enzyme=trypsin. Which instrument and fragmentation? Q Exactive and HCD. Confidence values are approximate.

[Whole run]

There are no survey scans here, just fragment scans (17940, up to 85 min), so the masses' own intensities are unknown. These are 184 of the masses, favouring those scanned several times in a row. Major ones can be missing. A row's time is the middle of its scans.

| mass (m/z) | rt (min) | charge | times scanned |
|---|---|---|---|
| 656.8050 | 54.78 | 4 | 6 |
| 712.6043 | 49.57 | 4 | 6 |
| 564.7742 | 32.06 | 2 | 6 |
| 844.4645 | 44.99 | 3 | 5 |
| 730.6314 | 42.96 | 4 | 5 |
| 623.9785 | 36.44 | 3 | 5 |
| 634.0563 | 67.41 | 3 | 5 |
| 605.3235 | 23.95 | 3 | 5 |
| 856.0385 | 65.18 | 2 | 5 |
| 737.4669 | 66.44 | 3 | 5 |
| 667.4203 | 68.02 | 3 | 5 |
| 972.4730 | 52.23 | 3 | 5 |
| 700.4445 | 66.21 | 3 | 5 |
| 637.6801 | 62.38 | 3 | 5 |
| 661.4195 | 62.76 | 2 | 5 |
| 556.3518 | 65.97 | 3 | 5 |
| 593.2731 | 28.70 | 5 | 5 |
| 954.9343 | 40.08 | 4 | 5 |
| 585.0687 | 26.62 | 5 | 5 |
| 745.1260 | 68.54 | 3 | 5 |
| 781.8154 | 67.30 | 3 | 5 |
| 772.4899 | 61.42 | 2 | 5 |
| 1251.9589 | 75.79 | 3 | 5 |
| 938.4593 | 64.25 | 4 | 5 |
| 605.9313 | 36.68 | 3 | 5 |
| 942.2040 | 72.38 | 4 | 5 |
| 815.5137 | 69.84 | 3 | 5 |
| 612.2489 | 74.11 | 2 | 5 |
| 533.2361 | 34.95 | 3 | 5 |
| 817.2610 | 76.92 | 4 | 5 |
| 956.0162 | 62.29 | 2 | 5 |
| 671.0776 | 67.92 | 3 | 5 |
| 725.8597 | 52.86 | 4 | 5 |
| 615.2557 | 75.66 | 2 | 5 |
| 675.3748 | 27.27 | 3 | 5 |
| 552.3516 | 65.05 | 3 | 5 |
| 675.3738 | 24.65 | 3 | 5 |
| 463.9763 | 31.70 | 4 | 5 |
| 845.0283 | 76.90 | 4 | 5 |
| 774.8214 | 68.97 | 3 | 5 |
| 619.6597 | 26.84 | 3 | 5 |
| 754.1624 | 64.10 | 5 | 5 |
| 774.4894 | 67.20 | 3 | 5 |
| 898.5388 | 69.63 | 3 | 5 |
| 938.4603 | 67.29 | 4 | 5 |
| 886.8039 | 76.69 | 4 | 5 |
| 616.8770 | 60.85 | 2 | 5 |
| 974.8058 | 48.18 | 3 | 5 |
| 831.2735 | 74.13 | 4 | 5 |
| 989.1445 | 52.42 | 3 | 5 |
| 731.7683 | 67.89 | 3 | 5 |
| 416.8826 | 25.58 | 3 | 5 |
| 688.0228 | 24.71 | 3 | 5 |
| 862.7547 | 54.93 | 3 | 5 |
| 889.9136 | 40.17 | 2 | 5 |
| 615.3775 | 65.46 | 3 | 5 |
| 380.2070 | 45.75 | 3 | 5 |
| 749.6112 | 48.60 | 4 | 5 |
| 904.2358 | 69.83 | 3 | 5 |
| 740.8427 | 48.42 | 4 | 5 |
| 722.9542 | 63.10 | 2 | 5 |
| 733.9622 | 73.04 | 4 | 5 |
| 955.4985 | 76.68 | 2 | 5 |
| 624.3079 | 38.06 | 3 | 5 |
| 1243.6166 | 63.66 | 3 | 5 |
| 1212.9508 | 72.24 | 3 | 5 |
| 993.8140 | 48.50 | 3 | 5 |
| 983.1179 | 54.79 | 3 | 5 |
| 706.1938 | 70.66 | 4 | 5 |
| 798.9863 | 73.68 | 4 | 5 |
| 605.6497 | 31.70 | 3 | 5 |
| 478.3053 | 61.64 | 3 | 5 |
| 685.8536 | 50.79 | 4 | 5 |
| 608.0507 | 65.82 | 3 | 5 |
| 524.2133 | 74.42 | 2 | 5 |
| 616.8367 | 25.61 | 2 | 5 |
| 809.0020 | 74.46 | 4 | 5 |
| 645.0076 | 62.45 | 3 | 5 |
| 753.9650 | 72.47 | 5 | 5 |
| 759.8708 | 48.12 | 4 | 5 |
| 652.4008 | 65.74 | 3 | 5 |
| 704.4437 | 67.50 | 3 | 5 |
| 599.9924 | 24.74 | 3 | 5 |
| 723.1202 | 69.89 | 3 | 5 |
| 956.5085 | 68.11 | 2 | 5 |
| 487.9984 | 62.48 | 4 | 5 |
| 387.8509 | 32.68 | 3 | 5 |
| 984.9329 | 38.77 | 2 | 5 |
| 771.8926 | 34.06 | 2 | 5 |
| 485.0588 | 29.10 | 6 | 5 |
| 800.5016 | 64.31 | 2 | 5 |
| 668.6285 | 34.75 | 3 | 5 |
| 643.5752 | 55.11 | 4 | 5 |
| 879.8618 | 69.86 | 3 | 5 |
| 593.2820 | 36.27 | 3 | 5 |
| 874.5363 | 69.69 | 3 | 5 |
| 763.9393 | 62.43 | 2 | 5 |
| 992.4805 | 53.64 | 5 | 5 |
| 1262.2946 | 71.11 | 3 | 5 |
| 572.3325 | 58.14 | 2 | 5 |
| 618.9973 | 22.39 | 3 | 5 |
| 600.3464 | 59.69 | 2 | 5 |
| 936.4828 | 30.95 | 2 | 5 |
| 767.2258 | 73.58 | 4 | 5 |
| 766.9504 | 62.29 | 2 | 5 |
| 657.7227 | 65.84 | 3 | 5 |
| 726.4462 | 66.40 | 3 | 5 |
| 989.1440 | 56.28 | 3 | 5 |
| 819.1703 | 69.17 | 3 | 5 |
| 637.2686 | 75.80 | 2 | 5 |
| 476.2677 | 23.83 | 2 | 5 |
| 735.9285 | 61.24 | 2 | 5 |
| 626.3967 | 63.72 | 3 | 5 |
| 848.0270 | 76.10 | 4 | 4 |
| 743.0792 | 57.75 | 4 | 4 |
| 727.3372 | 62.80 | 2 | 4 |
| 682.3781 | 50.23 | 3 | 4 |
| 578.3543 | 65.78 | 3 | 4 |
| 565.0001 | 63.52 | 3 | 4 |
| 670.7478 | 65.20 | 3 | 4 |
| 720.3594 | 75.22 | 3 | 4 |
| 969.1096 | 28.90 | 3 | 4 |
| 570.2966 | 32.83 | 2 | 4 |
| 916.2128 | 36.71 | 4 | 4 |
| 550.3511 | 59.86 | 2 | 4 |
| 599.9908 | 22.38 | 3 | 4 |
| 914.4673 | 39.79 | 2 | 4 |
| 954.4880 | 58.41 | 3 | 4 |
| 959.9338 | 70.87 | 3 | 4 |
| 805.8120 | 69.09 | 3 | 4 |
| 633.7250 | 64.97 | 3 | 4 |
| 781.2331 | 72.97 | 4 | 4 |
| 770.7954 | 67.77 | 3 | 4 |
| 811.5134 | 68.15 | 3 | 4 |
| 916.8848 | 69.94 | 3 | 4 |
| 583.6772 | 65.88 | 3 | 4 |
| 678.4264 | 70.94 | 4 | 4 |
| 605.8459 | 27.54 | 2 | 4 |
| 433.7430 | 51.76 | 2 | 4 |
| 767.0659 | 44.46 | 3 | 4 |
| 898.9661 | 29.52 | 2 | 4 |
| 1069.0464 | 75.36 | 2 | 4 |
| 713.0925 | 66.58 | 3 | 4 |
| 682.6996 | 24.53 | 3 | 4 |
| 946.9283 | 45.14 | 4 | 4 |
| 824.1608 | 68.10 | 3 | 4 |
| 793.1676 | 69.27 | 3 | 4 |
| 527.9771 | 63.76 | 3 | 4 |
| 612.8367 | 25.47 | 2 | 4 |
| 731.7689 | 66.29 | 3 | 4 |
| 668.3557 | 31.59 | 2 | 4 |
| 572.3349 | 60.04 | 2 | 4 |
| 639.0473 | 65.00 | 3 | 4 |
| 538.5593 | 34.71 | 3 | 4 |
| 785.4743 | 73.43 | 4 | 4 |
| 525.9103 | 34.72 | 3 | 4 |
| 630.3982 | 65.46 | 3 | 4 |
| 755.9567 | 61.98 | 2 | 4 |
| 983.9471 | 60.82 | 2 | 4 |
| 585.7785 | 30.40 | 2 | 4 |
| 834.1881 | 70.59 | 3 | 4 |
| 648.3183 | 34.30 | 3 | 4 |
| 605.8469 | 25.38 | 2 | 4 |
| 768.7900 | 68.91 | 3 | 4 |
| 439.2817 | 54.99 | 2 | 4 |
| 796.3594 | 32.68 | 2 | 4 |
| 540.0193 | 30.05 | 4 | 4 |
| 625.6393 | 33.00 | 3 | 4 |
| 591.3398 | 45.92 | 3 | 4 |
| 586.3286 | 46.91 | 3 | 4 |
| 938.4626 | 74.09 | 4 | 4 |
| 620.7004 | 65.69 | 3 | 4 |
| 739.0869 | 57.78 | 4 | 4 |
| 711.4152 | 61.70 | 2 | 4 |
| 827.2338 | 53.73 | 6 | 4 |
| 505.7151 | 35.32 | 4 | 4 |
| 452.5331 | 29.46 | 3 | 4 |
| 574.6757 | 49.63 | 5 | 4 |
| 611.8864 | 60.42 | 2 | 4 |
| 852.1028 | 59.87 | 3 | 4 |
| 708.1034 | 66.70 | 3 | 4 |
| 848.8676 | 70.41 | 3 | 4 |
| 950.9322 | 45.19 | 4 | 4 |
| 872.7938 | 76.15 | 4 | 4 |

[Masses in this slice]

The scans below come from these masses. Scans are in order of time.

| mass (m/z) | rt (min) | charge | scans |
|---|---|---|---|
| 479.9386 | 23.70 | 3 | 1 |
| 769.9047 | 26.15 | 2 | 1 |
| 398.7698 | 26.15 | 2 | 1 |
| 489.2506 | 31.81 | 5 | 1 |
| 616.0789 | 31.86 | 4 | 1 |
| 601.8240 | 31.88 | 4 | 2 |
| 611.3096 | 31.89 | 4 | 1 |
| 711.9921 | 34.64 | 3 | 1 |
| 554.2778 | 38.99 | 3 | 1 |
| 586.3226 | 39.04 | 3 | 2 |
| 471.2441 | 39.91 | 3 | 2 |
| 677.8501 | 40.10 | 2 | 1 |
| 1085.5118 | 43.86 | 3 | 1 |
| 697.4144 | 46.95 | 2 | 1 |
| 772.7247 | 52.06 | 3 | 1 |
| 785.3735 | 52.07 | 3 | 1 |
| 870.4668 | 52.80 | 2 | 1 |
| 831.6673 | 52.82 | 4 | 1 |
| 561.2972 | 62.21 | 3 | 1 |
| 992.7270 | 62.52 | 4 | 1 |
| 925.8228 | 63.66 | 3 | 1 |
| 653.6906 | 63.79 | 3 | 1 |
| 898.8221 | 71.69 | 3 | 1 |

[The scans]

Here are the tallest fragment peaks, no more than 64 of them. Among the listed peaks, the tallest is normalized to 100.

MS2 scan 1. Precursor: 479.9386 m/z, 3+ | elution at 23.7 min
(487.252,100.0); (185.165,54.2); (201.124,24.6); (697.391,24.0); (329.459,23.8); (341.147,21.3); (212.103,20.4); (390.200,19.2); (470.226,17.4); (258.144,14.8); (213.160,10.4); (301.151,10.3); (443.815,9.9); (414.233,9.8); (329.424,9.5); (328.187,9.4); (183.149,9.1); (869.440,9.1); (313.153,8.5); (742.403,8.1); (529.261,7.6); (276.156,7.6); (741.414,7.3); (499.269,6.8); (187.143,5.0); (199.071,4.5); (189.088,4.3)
Ion assignments: 276.16 -> y2, 390.20 -> y3, 487.25 -> y4, 697.39 -> y6, 869.44 -> y8, 499.27 -> y9²⁺, 213.16 -> b2, 328.19 -> b3, 741.41 -> b7, 258.14 -> y2-H2O, 470.23 -> y4-NH3, 185.17 -> a2, 212.10 -> PN internal, 301.15 -> KGD internal, 341.15 -> PNE internal, 414.23 -> DIKG internal
Candidate: LVDIKGDPIPNEK (0.99)

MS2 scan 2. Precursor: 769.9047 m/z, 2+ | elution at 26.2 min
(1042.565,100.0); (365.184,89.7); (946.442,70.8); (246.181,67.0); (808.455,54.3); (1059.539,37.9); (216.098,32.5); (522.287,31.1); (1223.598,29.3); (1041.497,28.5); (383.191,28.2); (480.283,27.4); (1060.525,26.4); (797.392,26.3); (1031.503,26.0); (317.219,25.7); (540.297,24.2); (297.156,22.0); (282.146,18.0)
Ion assignments: 246.18 -> y2, 317.22 -> y3, 480.28 -> y4, 808.46 -> y7, 1042.57 -> y9, 282.15 -> b3, 383.19 -> b4, 946.44 -> b9, 1059.54 -> b10, 365.18 -> b4-H2O, 1041.50 -> b10-H2O, 216.10 -> TN internal
Candidate: [-17.0265]-QAVTNPHNTLYAVK (0.99)

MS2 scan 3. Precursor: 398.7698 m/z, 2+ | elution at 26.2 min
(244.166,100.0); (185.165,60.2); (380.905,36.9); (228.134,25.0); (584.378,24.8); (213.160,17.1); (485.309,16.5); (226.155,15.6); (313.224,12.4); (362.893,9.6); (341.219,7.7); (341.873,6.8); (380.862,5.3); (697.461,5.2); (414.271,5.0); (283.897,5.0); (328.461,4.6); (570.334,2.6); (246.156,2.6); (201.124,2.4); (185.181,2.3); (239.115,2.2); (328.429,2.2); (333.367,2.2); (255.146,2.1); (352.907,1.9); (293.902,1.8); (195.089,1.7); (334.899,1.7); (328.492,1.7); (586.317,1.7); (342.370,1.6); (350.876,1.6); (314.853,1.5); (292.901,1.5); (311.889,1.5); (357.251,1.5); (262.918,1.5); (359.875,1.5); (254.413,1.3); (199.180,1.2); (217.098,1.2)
Ion assignments: 244.17 -> y2, 357.25 -> y3, 414.27 -> y4, 485.31 -> y5, 584.38 -> y6, 697.46 -> y7, 213.16 -> b2, 226.16 -> y2-H2O, 185.17 -> a2, 228.13 -> VAG internal, 341.22 -> IVAG internal
Candidate: VIVAGLPK (0.99)

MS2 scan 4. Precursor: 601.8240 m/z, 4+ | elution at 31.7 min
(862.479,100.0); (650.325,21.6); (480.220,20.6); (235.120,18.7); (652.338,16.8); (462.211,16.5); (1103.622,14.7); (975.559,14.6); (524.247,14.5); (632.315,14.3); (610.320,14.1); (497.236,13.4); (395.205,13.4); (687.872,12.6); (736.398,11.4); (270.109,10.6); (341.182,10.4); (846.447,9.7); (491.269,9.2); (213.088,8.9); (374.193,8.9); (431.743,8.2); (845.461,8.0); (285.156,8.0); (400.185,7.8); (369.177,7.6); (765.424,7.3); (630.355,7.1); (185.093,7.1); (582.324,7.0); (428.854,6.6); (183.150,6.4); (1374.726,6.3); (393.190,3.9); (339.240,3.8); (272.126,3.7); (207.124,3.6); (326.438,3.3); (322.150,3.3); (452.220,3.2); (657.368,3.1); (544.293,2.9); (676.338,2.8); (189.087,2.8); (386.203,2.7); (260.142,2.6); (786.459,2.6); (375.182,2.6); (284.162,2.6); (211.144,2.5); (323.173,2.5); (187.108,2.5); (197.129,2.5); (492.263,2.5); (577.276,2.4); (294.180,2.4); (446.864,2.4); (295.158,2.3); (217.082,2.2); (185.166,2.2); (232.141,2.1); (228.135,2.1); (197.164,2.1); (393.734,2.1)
Ion assignments: 232.14 -> y2, 395.21 -> y3, 524.25 -> y4, 652.34 -> y5, 765.42 -> y6, 862.48 -> y7, 431.74 -> y7²⁺, 975.56 -> y8, 1103.62 -> y9, 630.36 -> y11²⁺, 1374.73 -> y12, 687.87 -> y12²⁺, 736.40 -> y13²⁺, 491.27 -> y13³⁺, 650.33 -> b7, 374.19 -> b8²⁺, 846.45 -> b9, 845.46 -> y7-NH3, 632.32 -> b7-H2O, 183.15 -> IP-CO internal, 185.09 -> SP internal, 187.11 -> VS internal, 197.13 -> PV internal, 207.12 -> PH-CO internal, 211.14 -> IP internal, 213.09 -> PD internal, 228.14 -> VQ internal, 235.12 -> PH internal, 270.11 -> PDG internal, 272.13 -> DGV internal, 284.16 -> SPV internal, 285.16 -> GVQ internal, 322.15 -> PHS internal, 339.24 -> PLK internal, 369.18 -> PDGV internal, 393.19 -> PHSA internal, 400.19 -> DGVQ internal, 480.22 -> PHSAS internal, 497.24 -> PDGVQ internal, 577.28 -> PHSASP internal, 610.32 -> PDGVQI internal
Candidate: GIPHSASPVSPDGVQIPLKEYGR (0.99)

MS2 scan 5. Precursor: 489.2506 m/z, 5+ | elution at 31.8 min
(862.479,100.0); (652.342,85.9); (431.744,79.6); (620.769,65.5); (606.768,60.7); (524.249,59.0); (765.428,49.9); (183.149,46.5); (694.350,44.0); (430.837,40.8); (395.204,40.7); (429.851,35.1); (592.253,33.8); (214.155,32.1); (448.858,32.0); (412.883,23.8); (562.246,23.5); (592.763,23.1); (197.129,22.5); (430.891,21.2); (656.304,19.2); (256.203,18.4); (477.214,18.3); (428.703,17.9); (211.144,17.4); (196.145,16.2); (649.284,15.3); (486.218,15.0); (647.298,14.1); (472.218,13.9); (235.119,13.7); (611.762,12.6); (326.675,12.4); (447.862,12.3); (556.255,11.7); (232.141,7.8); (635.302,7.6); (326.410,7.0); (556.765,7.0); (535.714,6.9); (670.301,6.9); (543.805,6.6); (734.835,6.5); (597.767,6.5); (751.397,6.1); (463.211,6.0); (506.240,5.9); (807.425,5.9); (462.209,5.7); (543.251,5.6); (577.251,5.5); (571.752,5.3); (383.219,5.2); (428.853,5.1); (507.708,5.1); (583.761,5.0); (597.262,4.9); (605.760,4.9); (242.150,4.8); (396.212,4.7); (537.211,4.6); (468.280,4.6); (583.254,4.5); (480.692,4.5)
Ion assignments: 232.14 -> y2, 395.20 -> y3, 524.25 -> y4, 652.34 -> y5, 326.68 -> y5²⁺, 765.43 -> y6, 383.22 -> y6²⁺, 862.48 -> y7, 431.74 -> y7²⁺, 620.77 -> b13²⁺, 670.30 -> b14²⁺, 506.24 -> y4-H2O, 543.81 -> y9-NH3²⁺, 583.25 -> b12-H2O²⁺, 611.76 -> b13-H2O²⁺, 183.15 -> IP-CO internal, 197.13 -> PV internal, 211.14 -> IP internal, 214.16 -> QI-CO internal, 235.12 -> PH internal, 242.15 -> QI internal, 468.28 -> PLKE internal, 583.76 -> b12-H2O²⁺ isotope
Candidate: GIPHSASPVSPDGVQIPLKEYGR + a potassium ion in place of a proton (+37.956 Da) (site open) (0.40)

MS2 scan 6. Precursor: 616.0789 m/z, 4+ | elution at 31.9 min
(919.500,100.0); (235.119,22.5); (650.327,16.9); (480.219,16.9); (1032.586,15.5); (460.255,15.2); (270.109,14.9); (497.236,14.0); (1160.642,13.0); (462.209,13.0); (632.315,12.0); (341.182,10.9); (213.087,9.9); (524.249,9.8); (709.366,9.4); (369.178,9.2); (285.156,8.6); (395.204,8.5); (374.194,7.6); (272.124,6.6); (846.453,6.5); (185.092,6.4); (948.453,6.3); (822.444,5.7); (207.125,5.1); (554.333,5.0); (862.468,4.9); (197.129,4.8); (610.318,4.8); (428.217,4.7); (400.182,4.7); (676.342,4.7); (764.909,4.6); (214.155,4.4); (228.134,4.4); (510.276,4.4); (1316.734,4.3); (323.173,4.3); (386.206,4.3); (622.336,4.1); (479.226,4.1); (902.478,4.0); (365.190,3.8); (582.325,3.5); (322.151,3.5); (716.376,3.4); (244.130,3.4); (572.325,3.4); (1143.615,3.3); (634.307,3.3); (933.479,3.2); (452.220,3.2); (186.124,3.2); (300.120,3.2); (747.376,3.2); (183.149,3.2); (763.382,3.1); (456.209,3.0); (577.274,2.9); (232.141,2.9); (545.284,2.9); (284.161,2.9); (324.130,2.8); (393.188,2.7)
Relative to scan 4, this peptide measures about 57.02 Da heavier. Shared peaks include scan 4's b7, b8²⁺, b9, y2, y3 and y4. Moved by the same mass, divided by the ion's charge: scan 4's y5 to 709.37, y6 to 822.44, y7 to 919.50, y7²⁺ to 460.26, y8 to 1032.59.
Ion assignments: 232.14 -> y2, 395.20 -> y3, 524.25 -> y4, 709.37 -> y5, 822.44 -> y6, 919.50 -> y7, 460.26 -> y7²⁺, 1032.59 -> y8, 1160.64 -> y9, 1316.73 -> y11, 764.91 -> y13²⁺, 510.28 -> y13³⁺, 650.33 -> b7, 747.38 -> b8, 374.19 -> b8²⁺, 846.45 -> b9, 933.48 -> b10, 902.48 -> y7-NH3, 1143.62 -> y9-NH3, 545.28 -> b6-H2O, 632.32 -> b7-H2O, 365.19 -> b8-H2O²⁺, 763.38 -> b16-NH3²⁺, 622.34 -> a7, 185.09 -> SP internal, 197.13 -> PV internal, 207.13 -> PH-CO internal, 213.09 -> PD internal, 228.13 -> VQ internal, 235.12 -> PH internal, 270.11 -> PDG internal, 272.12 -> DGV internal, 284.16 -> SPV internal, 285.16 -> GVQ internal, 300.12 -> SPD internal, 322.15 -> PHS internal, 369.18 -> PDGV internal, 393.19 -> PHSA internal, 400.18 -> DGVQ internal, 480.22 -> PHSAS internal, 497.24 -> PDGVQ internal, 577.27 -> PHSASP internal, 610.32 -> PDGVQI internal
Candidate: GIPHSASPVSPDGVQIPLK[+57.0215]EYGR (0.90)

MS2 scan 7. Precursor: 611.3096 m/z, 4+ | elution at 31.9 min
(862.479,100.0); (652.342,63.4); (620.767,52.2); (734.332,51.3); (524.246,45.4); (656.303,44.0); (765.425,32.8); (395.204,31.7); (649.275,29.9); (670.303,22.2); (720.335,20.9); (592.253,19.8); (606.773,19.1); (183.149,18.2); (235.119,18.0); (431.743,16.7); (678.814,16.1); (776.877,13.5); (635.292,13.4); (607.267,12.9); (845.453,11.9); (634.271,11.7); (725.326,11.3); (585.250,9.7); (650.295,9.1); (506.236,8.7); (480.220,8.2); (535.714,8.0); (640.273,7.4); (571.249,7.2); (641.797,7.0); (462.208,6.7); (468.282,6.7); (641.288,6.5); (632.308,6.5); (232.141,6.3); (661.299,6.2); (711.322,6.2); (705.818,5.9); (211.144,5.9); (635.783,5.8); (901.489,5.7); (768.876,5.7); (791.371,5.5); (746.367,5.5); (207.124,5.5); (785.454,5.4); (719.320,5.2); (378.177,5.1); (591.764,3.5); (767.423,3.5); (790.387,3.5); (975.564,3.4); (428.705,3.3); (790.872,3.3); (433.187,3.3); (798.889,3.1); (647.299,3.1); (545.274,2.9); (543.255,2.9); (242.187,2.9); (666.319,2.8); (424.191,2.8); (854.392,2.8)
Compared with scan 6, this peptide measures about 19.08 Da lighter. Recurring here: scan 6's y2, y3 and y4.
Ion assignments: 232.14 -> y2, 395.20 -> y3, 524.25 -> y4, 652.34 -> y5, 765.43 -> y6, 862.48 -> y7, 431.74 -> y7²⁺, 975.56 -> y8, 798.89 -> y14²⁺, 592.25 -> b12²⁺, 620.77 -> b13²⁺, 670.30 -> b14²⁺, 734.33 -> b15²⁺, 790.87 -> b16²⁺, 378.18 -> y3-NH3, 506.24 -> y4-H2O, 845.45 -> y7-NH3, 746.37 -> y13-H2O²⁺, 661.30 -> b14-H2O²⁺, 725.33 -> b15-H2O²⁺, 183.15 -> IP-CO internal, 207.12 -> PH-CO internal, 211.14 -> IP internal, 235.12 -> PH internal, 242.19 -> LK internal, 468.28 -> PLKE internal, 480.22 -> PHSAS internal, 791.37 -> b16²⁺ isotope
Candidate: GIPHSASPVSPDGVQIPLKEYGR with a calcium ion in place of two protons (+37.947 Da) (unlocalised) (0.90)

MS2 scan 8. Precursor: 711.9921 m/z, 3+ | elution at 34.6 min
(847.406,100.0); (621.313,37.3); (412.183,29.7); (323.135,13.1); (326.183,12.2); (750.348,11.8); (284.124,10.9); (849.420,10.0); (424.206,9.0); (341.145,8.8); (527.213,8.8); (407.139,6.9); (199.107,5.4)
Ion assignments: 621.31 -> y5, 750.35 -> y6, 847.41 -> y7, 424.21 -> y7²⁺, 341.15 -> b3-H2O, 412.18 -> b4-H2O, 284.12 -> PGE internal, 527.21 -> PGEQD internal
Candidate: ETQAPGEQDSMLPEGFQNR (0.60)

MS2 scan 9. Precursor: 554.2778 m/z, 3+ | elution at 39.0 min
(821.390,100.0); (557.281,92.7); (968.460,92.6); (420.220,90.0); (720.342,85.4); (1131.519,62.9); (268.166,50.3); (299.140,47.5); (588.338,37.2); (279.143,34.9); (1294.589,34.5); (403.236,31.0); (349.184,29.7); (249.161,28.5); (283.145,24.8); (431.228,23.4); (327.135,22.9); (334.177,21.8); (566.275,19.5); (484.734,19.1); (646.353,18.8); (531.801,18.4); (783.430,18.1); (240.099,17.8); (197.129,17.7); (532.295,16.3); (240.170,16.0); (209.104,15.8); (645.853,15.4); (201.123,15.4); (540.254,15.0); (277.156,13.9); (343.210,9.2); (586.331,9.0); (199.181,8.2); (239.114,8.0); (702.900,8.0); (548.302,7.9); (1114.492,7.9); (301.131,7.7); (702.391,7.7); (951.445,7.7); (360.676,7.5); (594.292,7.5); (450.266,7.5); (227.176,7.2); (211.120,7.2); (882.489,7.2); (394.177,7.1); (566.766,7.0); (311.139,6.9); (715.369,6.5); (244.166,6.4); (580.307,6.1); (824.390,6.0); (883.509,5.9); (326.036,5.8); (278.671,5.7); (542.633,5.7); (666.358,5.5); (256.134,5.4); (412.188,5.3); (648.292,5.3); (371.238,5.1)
Ion assignments: 349.18 -> y3, 420.22 -> y4, 557.28 -> y5, 279.14 -> y5²⁺, 720.34 -> y6, 360.68 -> y6²⁺, 821.39 -> y7, 968.46 -> y8, 484.73 -> y8²⁺, 1131.52 -> y9, 1294.59 -> y10, 197.13 -> b2, 540.25 -> y5-NH3, 1114.49 -> y9-NH3, 209.10 -> HA internal, 249.16 -> LY-CO internal, 268.17 -> PGL internal, 277.16 -> LY internal, 283.15 -> YF-CO internal, 299.14 -> YY-CO internal, 301.13 -> YH internal, 311.14 -> YF internal, 327.14 -> YY internal, 334.18 -> GLY internal, 394.18 -> YFT-H2O internal, 412.19 -> YFT internal, 431.23 -> PGLY internal, 594.29 -> PGLYY internal
Candidate: VPGLYYFTYHASSR (0.99)

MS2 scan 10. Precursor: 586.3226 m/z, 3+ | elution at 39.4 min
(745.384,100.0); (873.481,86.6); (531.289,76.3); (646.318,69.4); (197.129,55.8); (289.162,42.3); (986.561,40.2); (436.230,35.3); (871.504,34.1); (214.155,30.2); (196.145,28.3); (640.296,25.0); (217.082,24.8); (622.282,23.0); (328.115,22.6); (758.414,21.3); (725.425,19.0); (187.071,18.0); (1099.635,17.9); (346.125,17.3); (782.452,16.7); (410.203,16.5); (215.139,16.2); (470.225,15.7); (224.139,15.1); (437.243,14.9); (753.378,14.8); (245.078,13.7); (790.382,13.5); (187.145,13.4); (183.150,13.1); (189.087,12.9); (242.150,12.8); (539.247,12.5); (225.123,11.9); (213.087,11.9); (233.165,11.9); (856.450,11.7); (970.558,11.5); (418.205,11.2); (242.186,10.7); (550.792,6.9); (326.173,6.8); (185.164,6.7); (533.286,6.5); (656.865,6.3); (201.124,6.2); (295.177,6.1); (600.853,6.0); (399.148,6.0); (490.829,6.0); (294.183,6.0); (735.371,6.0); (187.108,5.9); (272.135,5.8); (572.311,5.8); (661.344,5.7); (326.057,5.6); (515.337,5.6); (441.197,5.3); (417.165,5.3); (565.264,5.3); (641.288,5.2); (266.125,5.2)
Ion assignments: 289.16 -> y2, 418.21 -> y3, 531.29 -> y4, 646.32 -> y5, 745.38 -> y6, 873.48 -> y7, 437.24 -> y7²⁺, 986.56 -> y8, 600.85 -> y10²⁺, 242.15 -> b2, 272.14 -> y2-NH3, 856.45 -> y7-NH3, 656.87 -> y11-NH3²⁺, 224.14 -> b2-H2O, 225.12 -> b2-NH3, 295.18 -> b3-H2O, 410.20 -> b4-H2O, 539.25 -> b5-H2O, 640.30 -> b6-H2O, 753.38 -> b7-H2O, 214.16 -> a2, 187.07 -> AD internal, 187.15 -> TL-CO internal, 197.13 -> TL-H2O internal, 215.14 -> TL internal, 217.08 -> DE-CO internal, 242.19 -> LK internal, 245.08 -> DE internal, 328.12 -> DET-H2O internal, 346.13 -> DET internal, 417.17 -> ADET internal
Candidate: QLADETLLKVDLENR (0.99)
Likely also present: HQGLPQEVLNENLLR (3+), giving 266.13 -> b2, 436.23 -> b4, 533.29 -> b5, 661.34 -> b6, 758.41 -> y6, 790.38 -> b7, 871.50 -> y7

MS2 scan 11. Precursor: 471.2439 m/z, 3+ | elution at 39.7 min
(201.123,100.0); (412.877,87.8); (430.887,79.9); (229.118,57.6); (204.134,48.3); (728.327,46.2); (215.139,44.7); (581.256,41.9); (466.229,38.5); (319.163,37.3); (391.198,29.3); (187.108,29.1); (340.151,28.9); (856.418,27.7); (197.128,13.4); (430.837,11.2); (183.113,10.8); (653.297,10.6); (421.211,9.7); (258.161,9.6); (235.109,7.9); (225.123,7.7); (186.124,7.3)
Ion assignments: 204.13 -> y1, 319.16 -> y2, 466.23 -> y3, 581.26 -> y4, 728.33 -> y5, 856.42 -> y6, 229.12 -> b2, 186.12 -> y1-H2O, 187.11 -> y1-NH3, 201.12 -> a2, 391.20 -> KFD internal
Candidate: VELDVKFDFDK[+57.0215] (0.75)

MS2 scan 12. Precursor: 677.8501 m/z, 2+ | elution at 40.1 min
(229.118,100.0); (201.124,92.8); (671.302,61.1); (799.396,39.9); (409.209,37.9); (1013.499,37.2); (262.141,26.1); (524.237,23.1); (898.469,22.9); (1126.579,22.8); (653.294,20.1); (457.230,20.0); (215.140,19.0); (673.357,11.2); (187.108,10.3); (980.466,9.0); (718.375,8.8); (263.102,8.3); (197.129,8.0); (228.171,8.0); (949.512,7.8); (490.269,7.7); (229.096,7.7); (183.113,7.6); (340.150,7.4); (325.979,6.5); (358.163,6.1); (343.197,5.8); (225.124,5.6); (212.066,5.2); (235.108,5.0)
Ion assignments: 262.14 -> y2, 409.21 -> y3, 524.24 -> y4, 671.30 -> y5, 799.40 -> y6, 898.47 -> y7, 1013.50 -> y8, 1126.58 -> y9, 229.12 -> b2, 457.23 -> b4, 653.29 -> y5-H2O, 201.12 -> a2, 228.17 -> VK internal, 235.11 -> FD-CO internal, 263.10 -> FD internal, 340.15 -> ELD-H2O internal, 343.20 -> DVK internal, 358.16 -> ELD internal, 490.27 -> DVKF internal
Candidate: VELDVKFDFDK (0.99)

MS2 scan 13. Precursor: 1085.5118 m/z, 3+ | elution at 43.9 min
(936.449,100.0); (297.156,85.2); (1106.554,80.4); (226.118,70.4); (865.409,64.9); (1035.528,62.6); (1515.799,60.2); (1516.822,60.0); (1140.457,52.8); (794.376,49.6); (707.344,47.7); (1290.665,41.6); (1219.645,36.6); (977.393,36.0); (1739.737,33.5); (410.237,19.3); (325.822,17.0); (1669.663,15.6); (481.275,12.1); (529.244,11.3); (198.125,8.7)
Ion assignments: 707.34 -> y7, 794.38 -> y8, 865.41 -> y9, 936.45 -> y10, 1035.53 -> y11, 1106.55 -> y12, 1219.65 -> y13, 1290.67 -> y14, 1515.80 -> y16, 977.39 -> b7, 1140.46 -> b8, 1739.74 -> b15, 198.13 -> PQ-CO internal, 226.12 -> PQ internal, 297.16 -> APQ internal, 410.24 -> PQAL internal, 481.28 -> PQALA internal, 529.24 -> PAM[+15.9949]GGV internal
Candidate: FC[+57.0215]QEFQHYPAM[+15.9949]GGVAPQALAVAASGPGSSFR (0.90)

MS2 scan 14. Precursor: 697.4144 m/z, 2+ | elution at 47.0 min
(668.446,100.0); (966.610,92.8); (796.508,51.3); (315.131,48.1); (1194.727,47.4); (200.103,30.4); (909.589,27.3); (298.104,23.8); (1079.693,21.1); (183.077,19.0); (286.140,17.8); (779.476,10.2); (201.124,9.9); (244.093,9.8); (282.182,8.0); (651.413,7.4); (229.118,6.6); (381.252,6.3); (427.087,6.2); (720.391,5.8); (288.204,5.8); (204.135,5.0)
Ion assignments: 288.20 -> y2, 668.45 -> y6, 796.51 -> y7, 909.59 -> y8, 966.61 -> y9, 1079.69 -> y10, 1194.73 -> y11, 200.10 -> b2, 315.13 -> b3, 651.41 -> y6-NH3, 779.48 -> y7-NH3, 183.08 -> b2-NH3, 298.10 -> b3-NH3, 201.12 -> DL-CO internal, 229.12 -> DL internal, 244.09 -> QD internal, 282.18 -> PLA internal, 286.14 -> DLG internal, 381.25 -> PLAV internal
Candidate: AQDLGIQPLAVIR (0.99)

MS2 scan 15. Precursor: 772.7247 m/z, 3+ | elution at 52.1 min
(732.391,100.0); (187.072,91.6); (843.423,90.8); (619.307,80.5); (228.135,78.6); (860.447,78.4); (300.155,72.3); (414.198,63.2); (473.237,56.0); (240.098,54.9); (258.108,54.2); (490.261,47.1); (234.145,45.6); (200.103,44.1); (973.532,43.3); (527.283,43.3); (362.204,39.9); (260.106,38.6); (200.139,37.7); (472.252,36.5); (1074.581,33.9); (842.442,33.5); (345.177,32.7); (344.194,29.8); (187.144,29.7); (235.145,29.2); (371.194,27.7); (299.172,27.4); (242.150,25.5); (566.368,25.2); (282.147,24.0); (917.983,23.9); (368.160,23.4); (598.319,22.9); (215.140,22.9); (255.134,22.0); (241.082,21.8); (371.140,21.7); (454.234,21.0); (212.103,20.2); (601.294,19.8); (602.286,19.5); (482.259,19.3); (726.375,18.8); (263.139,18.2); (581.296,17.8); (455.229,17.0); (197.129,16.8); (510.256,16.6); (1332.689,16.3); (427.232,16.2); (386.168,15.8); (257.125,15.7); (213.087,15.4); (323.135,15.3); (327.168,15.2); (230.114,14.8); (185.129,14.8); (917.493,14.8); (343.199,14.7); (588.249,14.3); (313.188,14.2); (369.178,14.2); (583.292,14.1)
Ion assignments: 234.15 -> y2, 362.20 -> y3, 490.26 -> y4, 619.31 -> y5, 732.39 -> y6, 860.45 -> y7, 973.53 -> y8, 1074.58 -> y9, 187.07 -> b2, 300.16 -> b3, 414.20 -> b4, 527.28 -> b5, 598.32 -> b6, 726.38 -> b7, 344.19 -> y3-H2O, 345.18 -> y3-NH3, 472.25 -> y4-H2O, 473.24 -> y4-NH3, 601.29 -> y5-H2O, 842.44 -> y7-H2O, 843.42 -> y7-NH3, 282.15 -> b3-H2O, 510.26 -> b5-NH3, 581.30 -> b6-NH3, 185.13 -> AL internal, 187.14 -> TL-CO internal, 197.13 -> TL-H2O internal, 200.10 -> AQ internal, 200.14 -> LN-CO internal, 212.10 -> QT-H2O internal, 215.14 -> TL internal, 228.14 -> LN internal, 230.11 -> QT internal, 240.10 -> QE-H2O internal, 242.15 -> LQ internal, 257.13 -> QQ internal, 258.11 -> QE internal, 260.11 -> QM internal, 299.17 -> ALN internal, 313.19 -> LAQ internal, 343.20 -> QTL internal, 371.19 -> QLE internal, 386.17 -> QEQ internal, 427.23 -> NLAQ internal
Candidate: DALNLAQMQEQTLQLEQQSK (0.99)

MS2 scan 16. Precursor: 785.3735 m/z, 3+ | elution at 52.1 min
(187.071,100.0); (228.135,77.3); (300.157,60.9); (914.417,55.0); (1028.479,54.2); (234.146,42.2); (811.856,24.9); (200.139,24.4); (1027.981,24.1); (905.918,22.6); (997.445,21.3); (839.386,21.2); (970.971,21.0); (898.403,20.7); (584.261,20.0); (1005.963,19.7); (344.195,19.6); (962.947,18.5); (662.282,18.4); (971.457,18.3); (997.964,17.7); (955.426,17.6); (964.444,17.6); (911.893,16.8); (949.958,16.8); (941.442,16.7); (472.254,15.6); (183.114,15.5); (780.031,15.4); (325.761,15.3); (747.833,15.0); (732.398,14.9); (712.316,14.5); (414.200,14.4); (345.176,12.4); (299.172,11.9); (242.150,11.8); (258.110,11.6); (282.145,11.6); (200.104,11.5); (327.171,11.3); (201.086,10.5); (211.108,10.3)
Ion assignments: 234.15 -> y2, 732.40 -> y6, 914.42 -> y15²⁺, 1027.98 -> y17²⁺, 187.07 -> b2, 300.16 -> b3, 414.20 -> b4, 344.20 -> y3-H2O, 345.18 -> y3-NH3, 472.25 -> y4-H2O, 282.15 -> b3-H2O, 200.10 -> AQ internal, 200.14 -> LN-CO internal, 228.14 -> LN internal, 242.15 -> LQ internal, 258.11 -> EQ internal, 299.17 -> ALN internal, 1028.48 -> y17²⁺ isotope
Candidate: DALNLAQMQEQTLQLEQQSK and a calcium ion in place of two protons (+37.947 Da), position not fixed by the fragments (0.40)

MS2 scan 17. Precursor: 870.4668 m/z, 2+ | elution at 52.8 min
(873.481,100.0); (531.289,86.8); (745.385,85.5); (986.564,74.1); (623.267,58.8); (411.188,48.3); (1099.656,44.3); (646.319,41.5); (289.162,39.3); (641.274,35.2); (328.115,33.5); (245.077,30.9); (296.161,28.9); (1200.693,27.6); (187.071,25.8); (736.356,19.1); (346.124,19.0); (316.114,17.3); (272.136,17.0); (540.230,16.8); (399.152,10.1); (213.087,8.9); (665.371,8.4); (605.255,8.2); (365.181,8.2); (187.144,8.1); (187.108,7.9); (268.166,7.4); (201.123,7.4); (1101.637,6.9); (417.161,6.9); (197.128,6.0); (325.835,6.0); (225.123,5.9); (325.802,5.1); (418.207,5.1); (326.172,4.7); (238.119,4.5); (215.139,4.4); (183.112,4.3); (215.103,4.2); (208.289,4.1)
Against scan 10, this peptide measures about 17.03 Da lighter. The peaks in common include scan 10's y2, y3, y4, y5, y6, y7 and y8. Shifted by that mass: scan 10's b2 to 225.12.
Ion assignments: 289.16 -> y2, 418.21 -> y3, 531.29 -> y4, 646.32 -> y5, 745.39 -> y6, 873.48 -> y7, 986.56 -> y8, 1099.66 -> y9, 1200.69 -> y10, 665.37 -> y11²⁺, 225.12 -> b2, 296.16 -> b3, 411.19 -> b4, 540.23 -> b5, 641.27 -> b6, 272.14 -> y2-NH3, 623.27 -> b6-H2O, 736.36 -> b7-H2O, 197.13 -> a2, 268.17 -> a3, 187.07 -> AD internal, 187.11 -> VD-CO internal, 187.14 -> TL-CO internal, 215.10 -> VD internal, 215.14 -> TL internal, 245.08 -> DE internal, 316.11 -> ADE internal, 328.12 -> DET-H2O internal, 346.12 -> DET internal, 417.16 -> ADET internal
Candidate: [-17.0265]-QLADETLLKVDLENR (0.99)

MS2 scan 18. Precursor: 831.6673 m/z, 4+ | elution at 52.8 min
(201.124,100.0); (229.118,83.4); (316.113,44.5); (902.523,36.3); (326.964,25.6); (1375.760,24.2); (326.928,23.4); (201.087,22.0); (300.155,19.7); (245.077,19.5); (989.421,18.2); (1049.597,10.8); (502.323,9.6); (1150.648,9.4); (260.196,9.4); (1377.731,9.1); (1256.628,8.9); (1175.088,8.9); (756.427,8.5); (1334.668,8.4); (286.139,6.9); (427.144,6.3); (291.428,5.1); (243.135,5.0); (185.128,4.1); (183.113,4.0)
Ion assignments: 260.20 -> y2, 502.32 -> y4, 902.52 -> y9, 1049.60 -> y10, 1150.65 -> y11, 201.09 -> b2, 316.11 -> b3, 300.16 -> DLA internal
Candidate: AEDLAVYYC[+57.0215]QQYYSYPRTFGGGTKLEIK via the M+3 peak (0.85)

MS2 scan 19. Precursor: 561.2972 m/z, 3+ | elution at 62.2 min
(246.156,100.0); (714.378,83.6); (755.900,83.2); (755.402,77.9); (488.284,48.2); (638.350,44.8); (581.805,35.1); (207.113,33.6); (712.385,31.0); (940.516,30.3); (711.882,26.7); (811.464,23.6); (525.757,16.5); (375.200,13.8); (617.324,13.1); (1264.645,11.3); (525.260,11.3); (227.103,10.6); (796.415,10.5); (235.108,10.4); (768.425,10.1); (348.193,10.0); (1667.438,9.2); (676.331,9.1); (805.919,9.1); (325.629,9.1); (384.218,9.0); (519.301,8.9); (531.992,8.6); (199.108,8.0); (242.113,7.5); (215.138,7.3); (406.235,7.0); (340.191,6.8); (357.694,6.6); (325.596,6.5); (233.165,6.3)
Ion assignments: 246.16 -> y2, 375.20 -> y3, 488.28 -> y4, 617.32 -> y5, 714.38 -> y6, 357.69 -> y6²⁺, 525.26 -> y9²⁺, 581.81 -> y10²⁺, 638.35 -> y11²⁺, 711.88 -> y12²⁺, 755.40 -> y13²⁺, 805.92 -> y14²⁺, 242.11 -> b3-H2O, 199.11 -> PE-CO internal, 207.11 -> SF-CO internal, 227.10 -> PE internal, 235.11 -> SF internal, 348.19 -> SFL internal, 712.39 -> y12²⁺ isotope, 755.90 -> y13²⁺ isotope
Candidate: ATSFLLALEPELEAR, carrying a sodium ion in place of a proton (+21.982 Da) at an undetermined site (0.90)

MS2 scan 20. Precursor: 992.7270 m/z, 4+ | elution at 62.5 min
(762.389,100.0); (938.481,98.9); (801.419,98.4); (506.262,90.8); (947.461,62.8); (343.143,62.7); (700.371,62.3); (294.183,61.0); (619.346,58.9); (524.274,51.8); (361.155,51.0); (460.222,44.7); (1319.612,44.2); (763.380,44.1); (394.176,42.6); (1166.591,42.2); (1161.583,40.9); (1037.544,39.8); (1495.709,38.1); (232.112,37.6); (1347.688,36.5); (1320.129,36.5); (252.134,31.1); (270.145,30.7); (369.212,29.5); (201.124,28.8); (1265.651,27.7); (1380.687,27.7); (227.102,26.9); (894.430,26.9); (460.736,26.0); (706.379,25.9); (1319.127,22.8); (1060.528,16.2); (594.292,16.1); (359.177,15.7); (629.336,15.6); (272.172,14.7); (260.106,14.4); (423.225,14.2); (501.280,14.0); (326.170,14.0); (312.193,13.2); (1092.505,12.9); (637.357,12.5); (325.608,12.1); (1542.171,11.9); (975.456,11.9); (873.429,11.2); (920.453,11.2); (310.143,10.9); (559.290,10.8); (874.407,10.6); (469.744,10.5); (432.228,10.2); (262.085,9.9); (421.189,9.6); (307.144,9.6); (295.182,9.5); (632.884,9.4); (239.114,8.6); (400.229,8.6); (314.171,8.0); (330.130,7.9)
Ion assignments: 272.17 -> y2, 400.23 -> y3, 501.28 -> y4, 629.34 -> y5, 700.37 -> y6, 801.42 -> y7, 938.48 -> y8, 469.74 -> y8²⁺, 1037.54 -> y9, 1166.59 -> y10, 1265.65 -> y11, 1380.69 -> y12, 975.46 -> y16²⁺, 1092.51 -> y18²⁺, 1319.13 -> y22²⁺, 201.12 -> b2, 361.16 -> b3, 460.22 -> b4, 559.29 -> b5, 460.74 -> y8-H2O²⁺, 343.14 -> b3-H2O, 432.23 -> a4, 314.17 -> VVD internal, 326.17 -> PEV internal, 359.18 -> C[+57.0215]VV internal, 421.19 -> FSW internal
Candidate: VTC[+57.0215]VVVDISKDDPEVQFSWFVDDVEVHTAQTQPR with a sodium ion in place of a proton (+21.982 Da) (unlocalised) (0.90)

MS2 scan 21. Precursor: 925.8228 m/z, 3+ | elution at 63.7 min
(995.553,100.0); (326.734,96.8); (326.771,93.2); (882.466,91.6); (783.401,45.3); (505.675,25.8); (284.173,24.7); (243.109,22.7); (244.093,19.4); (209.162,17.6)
Ion assignments: 284.17 -> y2, 783.40 -> y7, 882.47 -> y8, 995.55 -> b10, 243.11 -> NQ internal, 244.09 -> DQ internal
Candidate: LGTPATINQVLDQETAQLVAEELGHK (0.60)

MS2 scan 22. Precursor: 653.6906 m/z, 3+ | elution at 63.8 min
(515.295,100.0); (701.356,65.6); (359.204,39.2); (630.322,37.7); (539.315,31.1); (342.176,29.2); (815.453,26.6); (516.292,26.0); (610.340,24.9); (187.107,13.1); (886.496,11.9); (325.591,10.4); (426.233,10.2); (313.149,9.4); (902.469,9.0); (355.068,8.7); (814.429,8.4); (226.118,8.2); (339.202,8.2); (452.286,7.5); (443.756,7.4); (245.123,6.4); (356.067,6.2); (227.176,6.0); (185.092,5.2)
Ion assignments: 359.20 -> y3, 515.30 -> y5, 630.32 -> y6, 701.36 -> y7, 814.43 -> y8, 185.09 -> b2, 313.15 -> b3, 426.23 -> b4, 539.32 -> b5, 815.45 -> b7, 886.50 -> b8, 245.12 -> y2-NH3, 342.18 -> y3-NH3, 226.12 -> PQ internal, 227.18 -> LL internal, 339.20 -> PQL internal, 452.29 -> PQLL internal
Candidate: SPQLLIYAATSLADGVPSR (0.99)

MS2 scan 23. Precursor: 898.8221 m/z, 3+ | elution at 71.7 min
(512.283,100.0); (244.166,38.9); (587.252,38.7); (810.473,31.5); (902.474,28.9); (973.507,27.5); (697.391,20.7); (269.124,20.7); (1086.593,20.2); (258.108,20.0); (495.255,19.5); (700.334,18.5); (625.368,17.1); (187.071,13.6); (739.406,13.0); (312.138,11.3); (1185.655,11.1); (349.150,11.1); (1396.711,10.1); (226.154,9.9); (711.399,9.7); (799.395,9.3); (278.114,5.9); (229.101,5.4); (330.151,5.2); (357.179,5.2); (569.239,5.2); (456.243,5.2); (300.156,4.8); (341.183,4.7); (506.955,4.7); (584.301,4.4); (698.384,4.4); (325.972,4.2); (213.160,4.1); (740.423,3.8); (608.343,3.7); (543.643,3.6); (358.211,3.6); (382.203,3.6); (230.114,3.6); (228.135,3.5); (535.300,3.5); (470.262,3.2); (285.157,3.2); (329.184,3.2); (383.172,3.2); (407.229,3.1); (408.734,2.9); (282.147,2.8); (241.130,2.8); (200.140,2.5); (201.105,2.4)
Ion assignments: 244.17 -> y2, 358.21 -> y3, 512.28 -> y5, 625.37 -> y6, 739.41 -> y7, 300.16 -> b3, 357.18 -> b4, 456.24 -> b5, 584.30 -> b6, 697.39 -> b7, 810.47 -> b8, 226.15 -> y2-H2O, 341.18 -> y3-NH3, 495.26 -> y5-NH3, 608.34 -> y6-NH3, 282.15 -> b3-H2O, 329.18 -> a4, 187.07 -> EG internal, 200.14 -> VQ-CO internal, 213.16 -> IV internal, 228.14 -> VQ internal, 230.11 -> TAG internal, 258.11 -> AEG internal, 269.12 -> PGN internal, 285.16 -> GVQ internal
Candidate: VAEGVQLLPM[+15.9949]TAGEIVLAFNLPGNPK (0.65) / VAEGVQLLPMTAGEIVLAFNLP[+15.9949]GNPK (0.25)

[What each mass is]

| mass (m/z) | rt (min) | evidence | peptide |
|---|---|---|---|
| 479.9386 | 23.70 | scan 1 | LVDIKGDPIPNEK |
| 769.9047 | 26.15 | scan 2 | [-17.0265]-QAVTNPHNTLYAVK |
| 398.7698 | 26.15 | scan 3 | VIVAGLPK |
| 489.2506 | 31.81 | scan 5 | GIPHSASPVSPDGVQIPLKEYGR + a potassium ion in place of a proton (+37.956 Da) (site open) (only a guess) |
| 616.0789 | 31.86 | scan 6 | GIPHSASPVSPDGVQIPLK[+57.0215]EYGR |
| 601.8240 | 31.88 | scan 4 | GIPHSASPVSPDGVQIPLKEYGR |
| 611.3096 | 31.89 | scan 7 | GIPHSASPVSPDGVQIPLKEYGR with a calcium ion in place of two protons (+37.947 Da) (unlocalised) |
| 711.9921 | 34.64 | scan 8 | ETQAPGEQDSMLPEGFQNR (uncertain) |
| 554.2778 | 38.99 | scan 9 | VPGLYYFTYHASSR |
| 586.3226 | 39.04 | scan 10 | QLADETLLKVDLENR |
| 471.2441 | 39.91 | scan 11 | VELDVKFDFDK[+57.0215] (uncertain) |
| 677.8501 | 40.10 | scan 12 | VELDVKFDFDK |
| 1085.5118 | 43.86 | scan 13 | FC[+57.0215]QEFQHYPAM[+15.9949]GGVAPQALAVAASGPGSSFR |
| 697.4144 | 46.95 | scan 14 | AQDLGIQPLAVIR |
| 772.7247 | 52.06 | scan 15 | DALNLAQMQEQTLQLEQQSK |
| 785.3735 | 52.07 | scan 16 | DALNLAQMQEQTLQLEQQSK and a calcium ion in place of two protons (+37.947 Da), position not fixed by the fragments (only a guess) |
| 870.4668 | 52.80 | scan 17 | [-17.0265]-QLADETLLKVDLENR |
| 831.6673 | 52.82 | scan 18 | AEDLAVYYC[+57.0215]QQYYSYPRTFGGGTKLEIK via the M+3 peak |
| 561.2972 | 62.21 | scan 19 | ATSFLLALEPELEAR with a sodium ion in place of a proton (+21.982 Da); the site is not settled |
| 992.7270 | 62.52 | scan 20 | VTC[+57.0215]VVVDISKDDPEVQFSWFVDDVEVHTAQTQPR with a sodium ion in place of a proton (+21.982 Da) (unlocalised) |
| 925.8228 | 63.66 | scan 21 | LGTPATINQVLDQETAQLVAEELGHK (uncertain) |
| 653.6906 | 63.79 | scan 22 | SPQLLIYAATSLADGVPSR |
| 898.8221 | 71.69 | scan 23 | VAEGVQLLPM[+15.9949]TAGEIVLAFNLPGNPK (site uncertain) |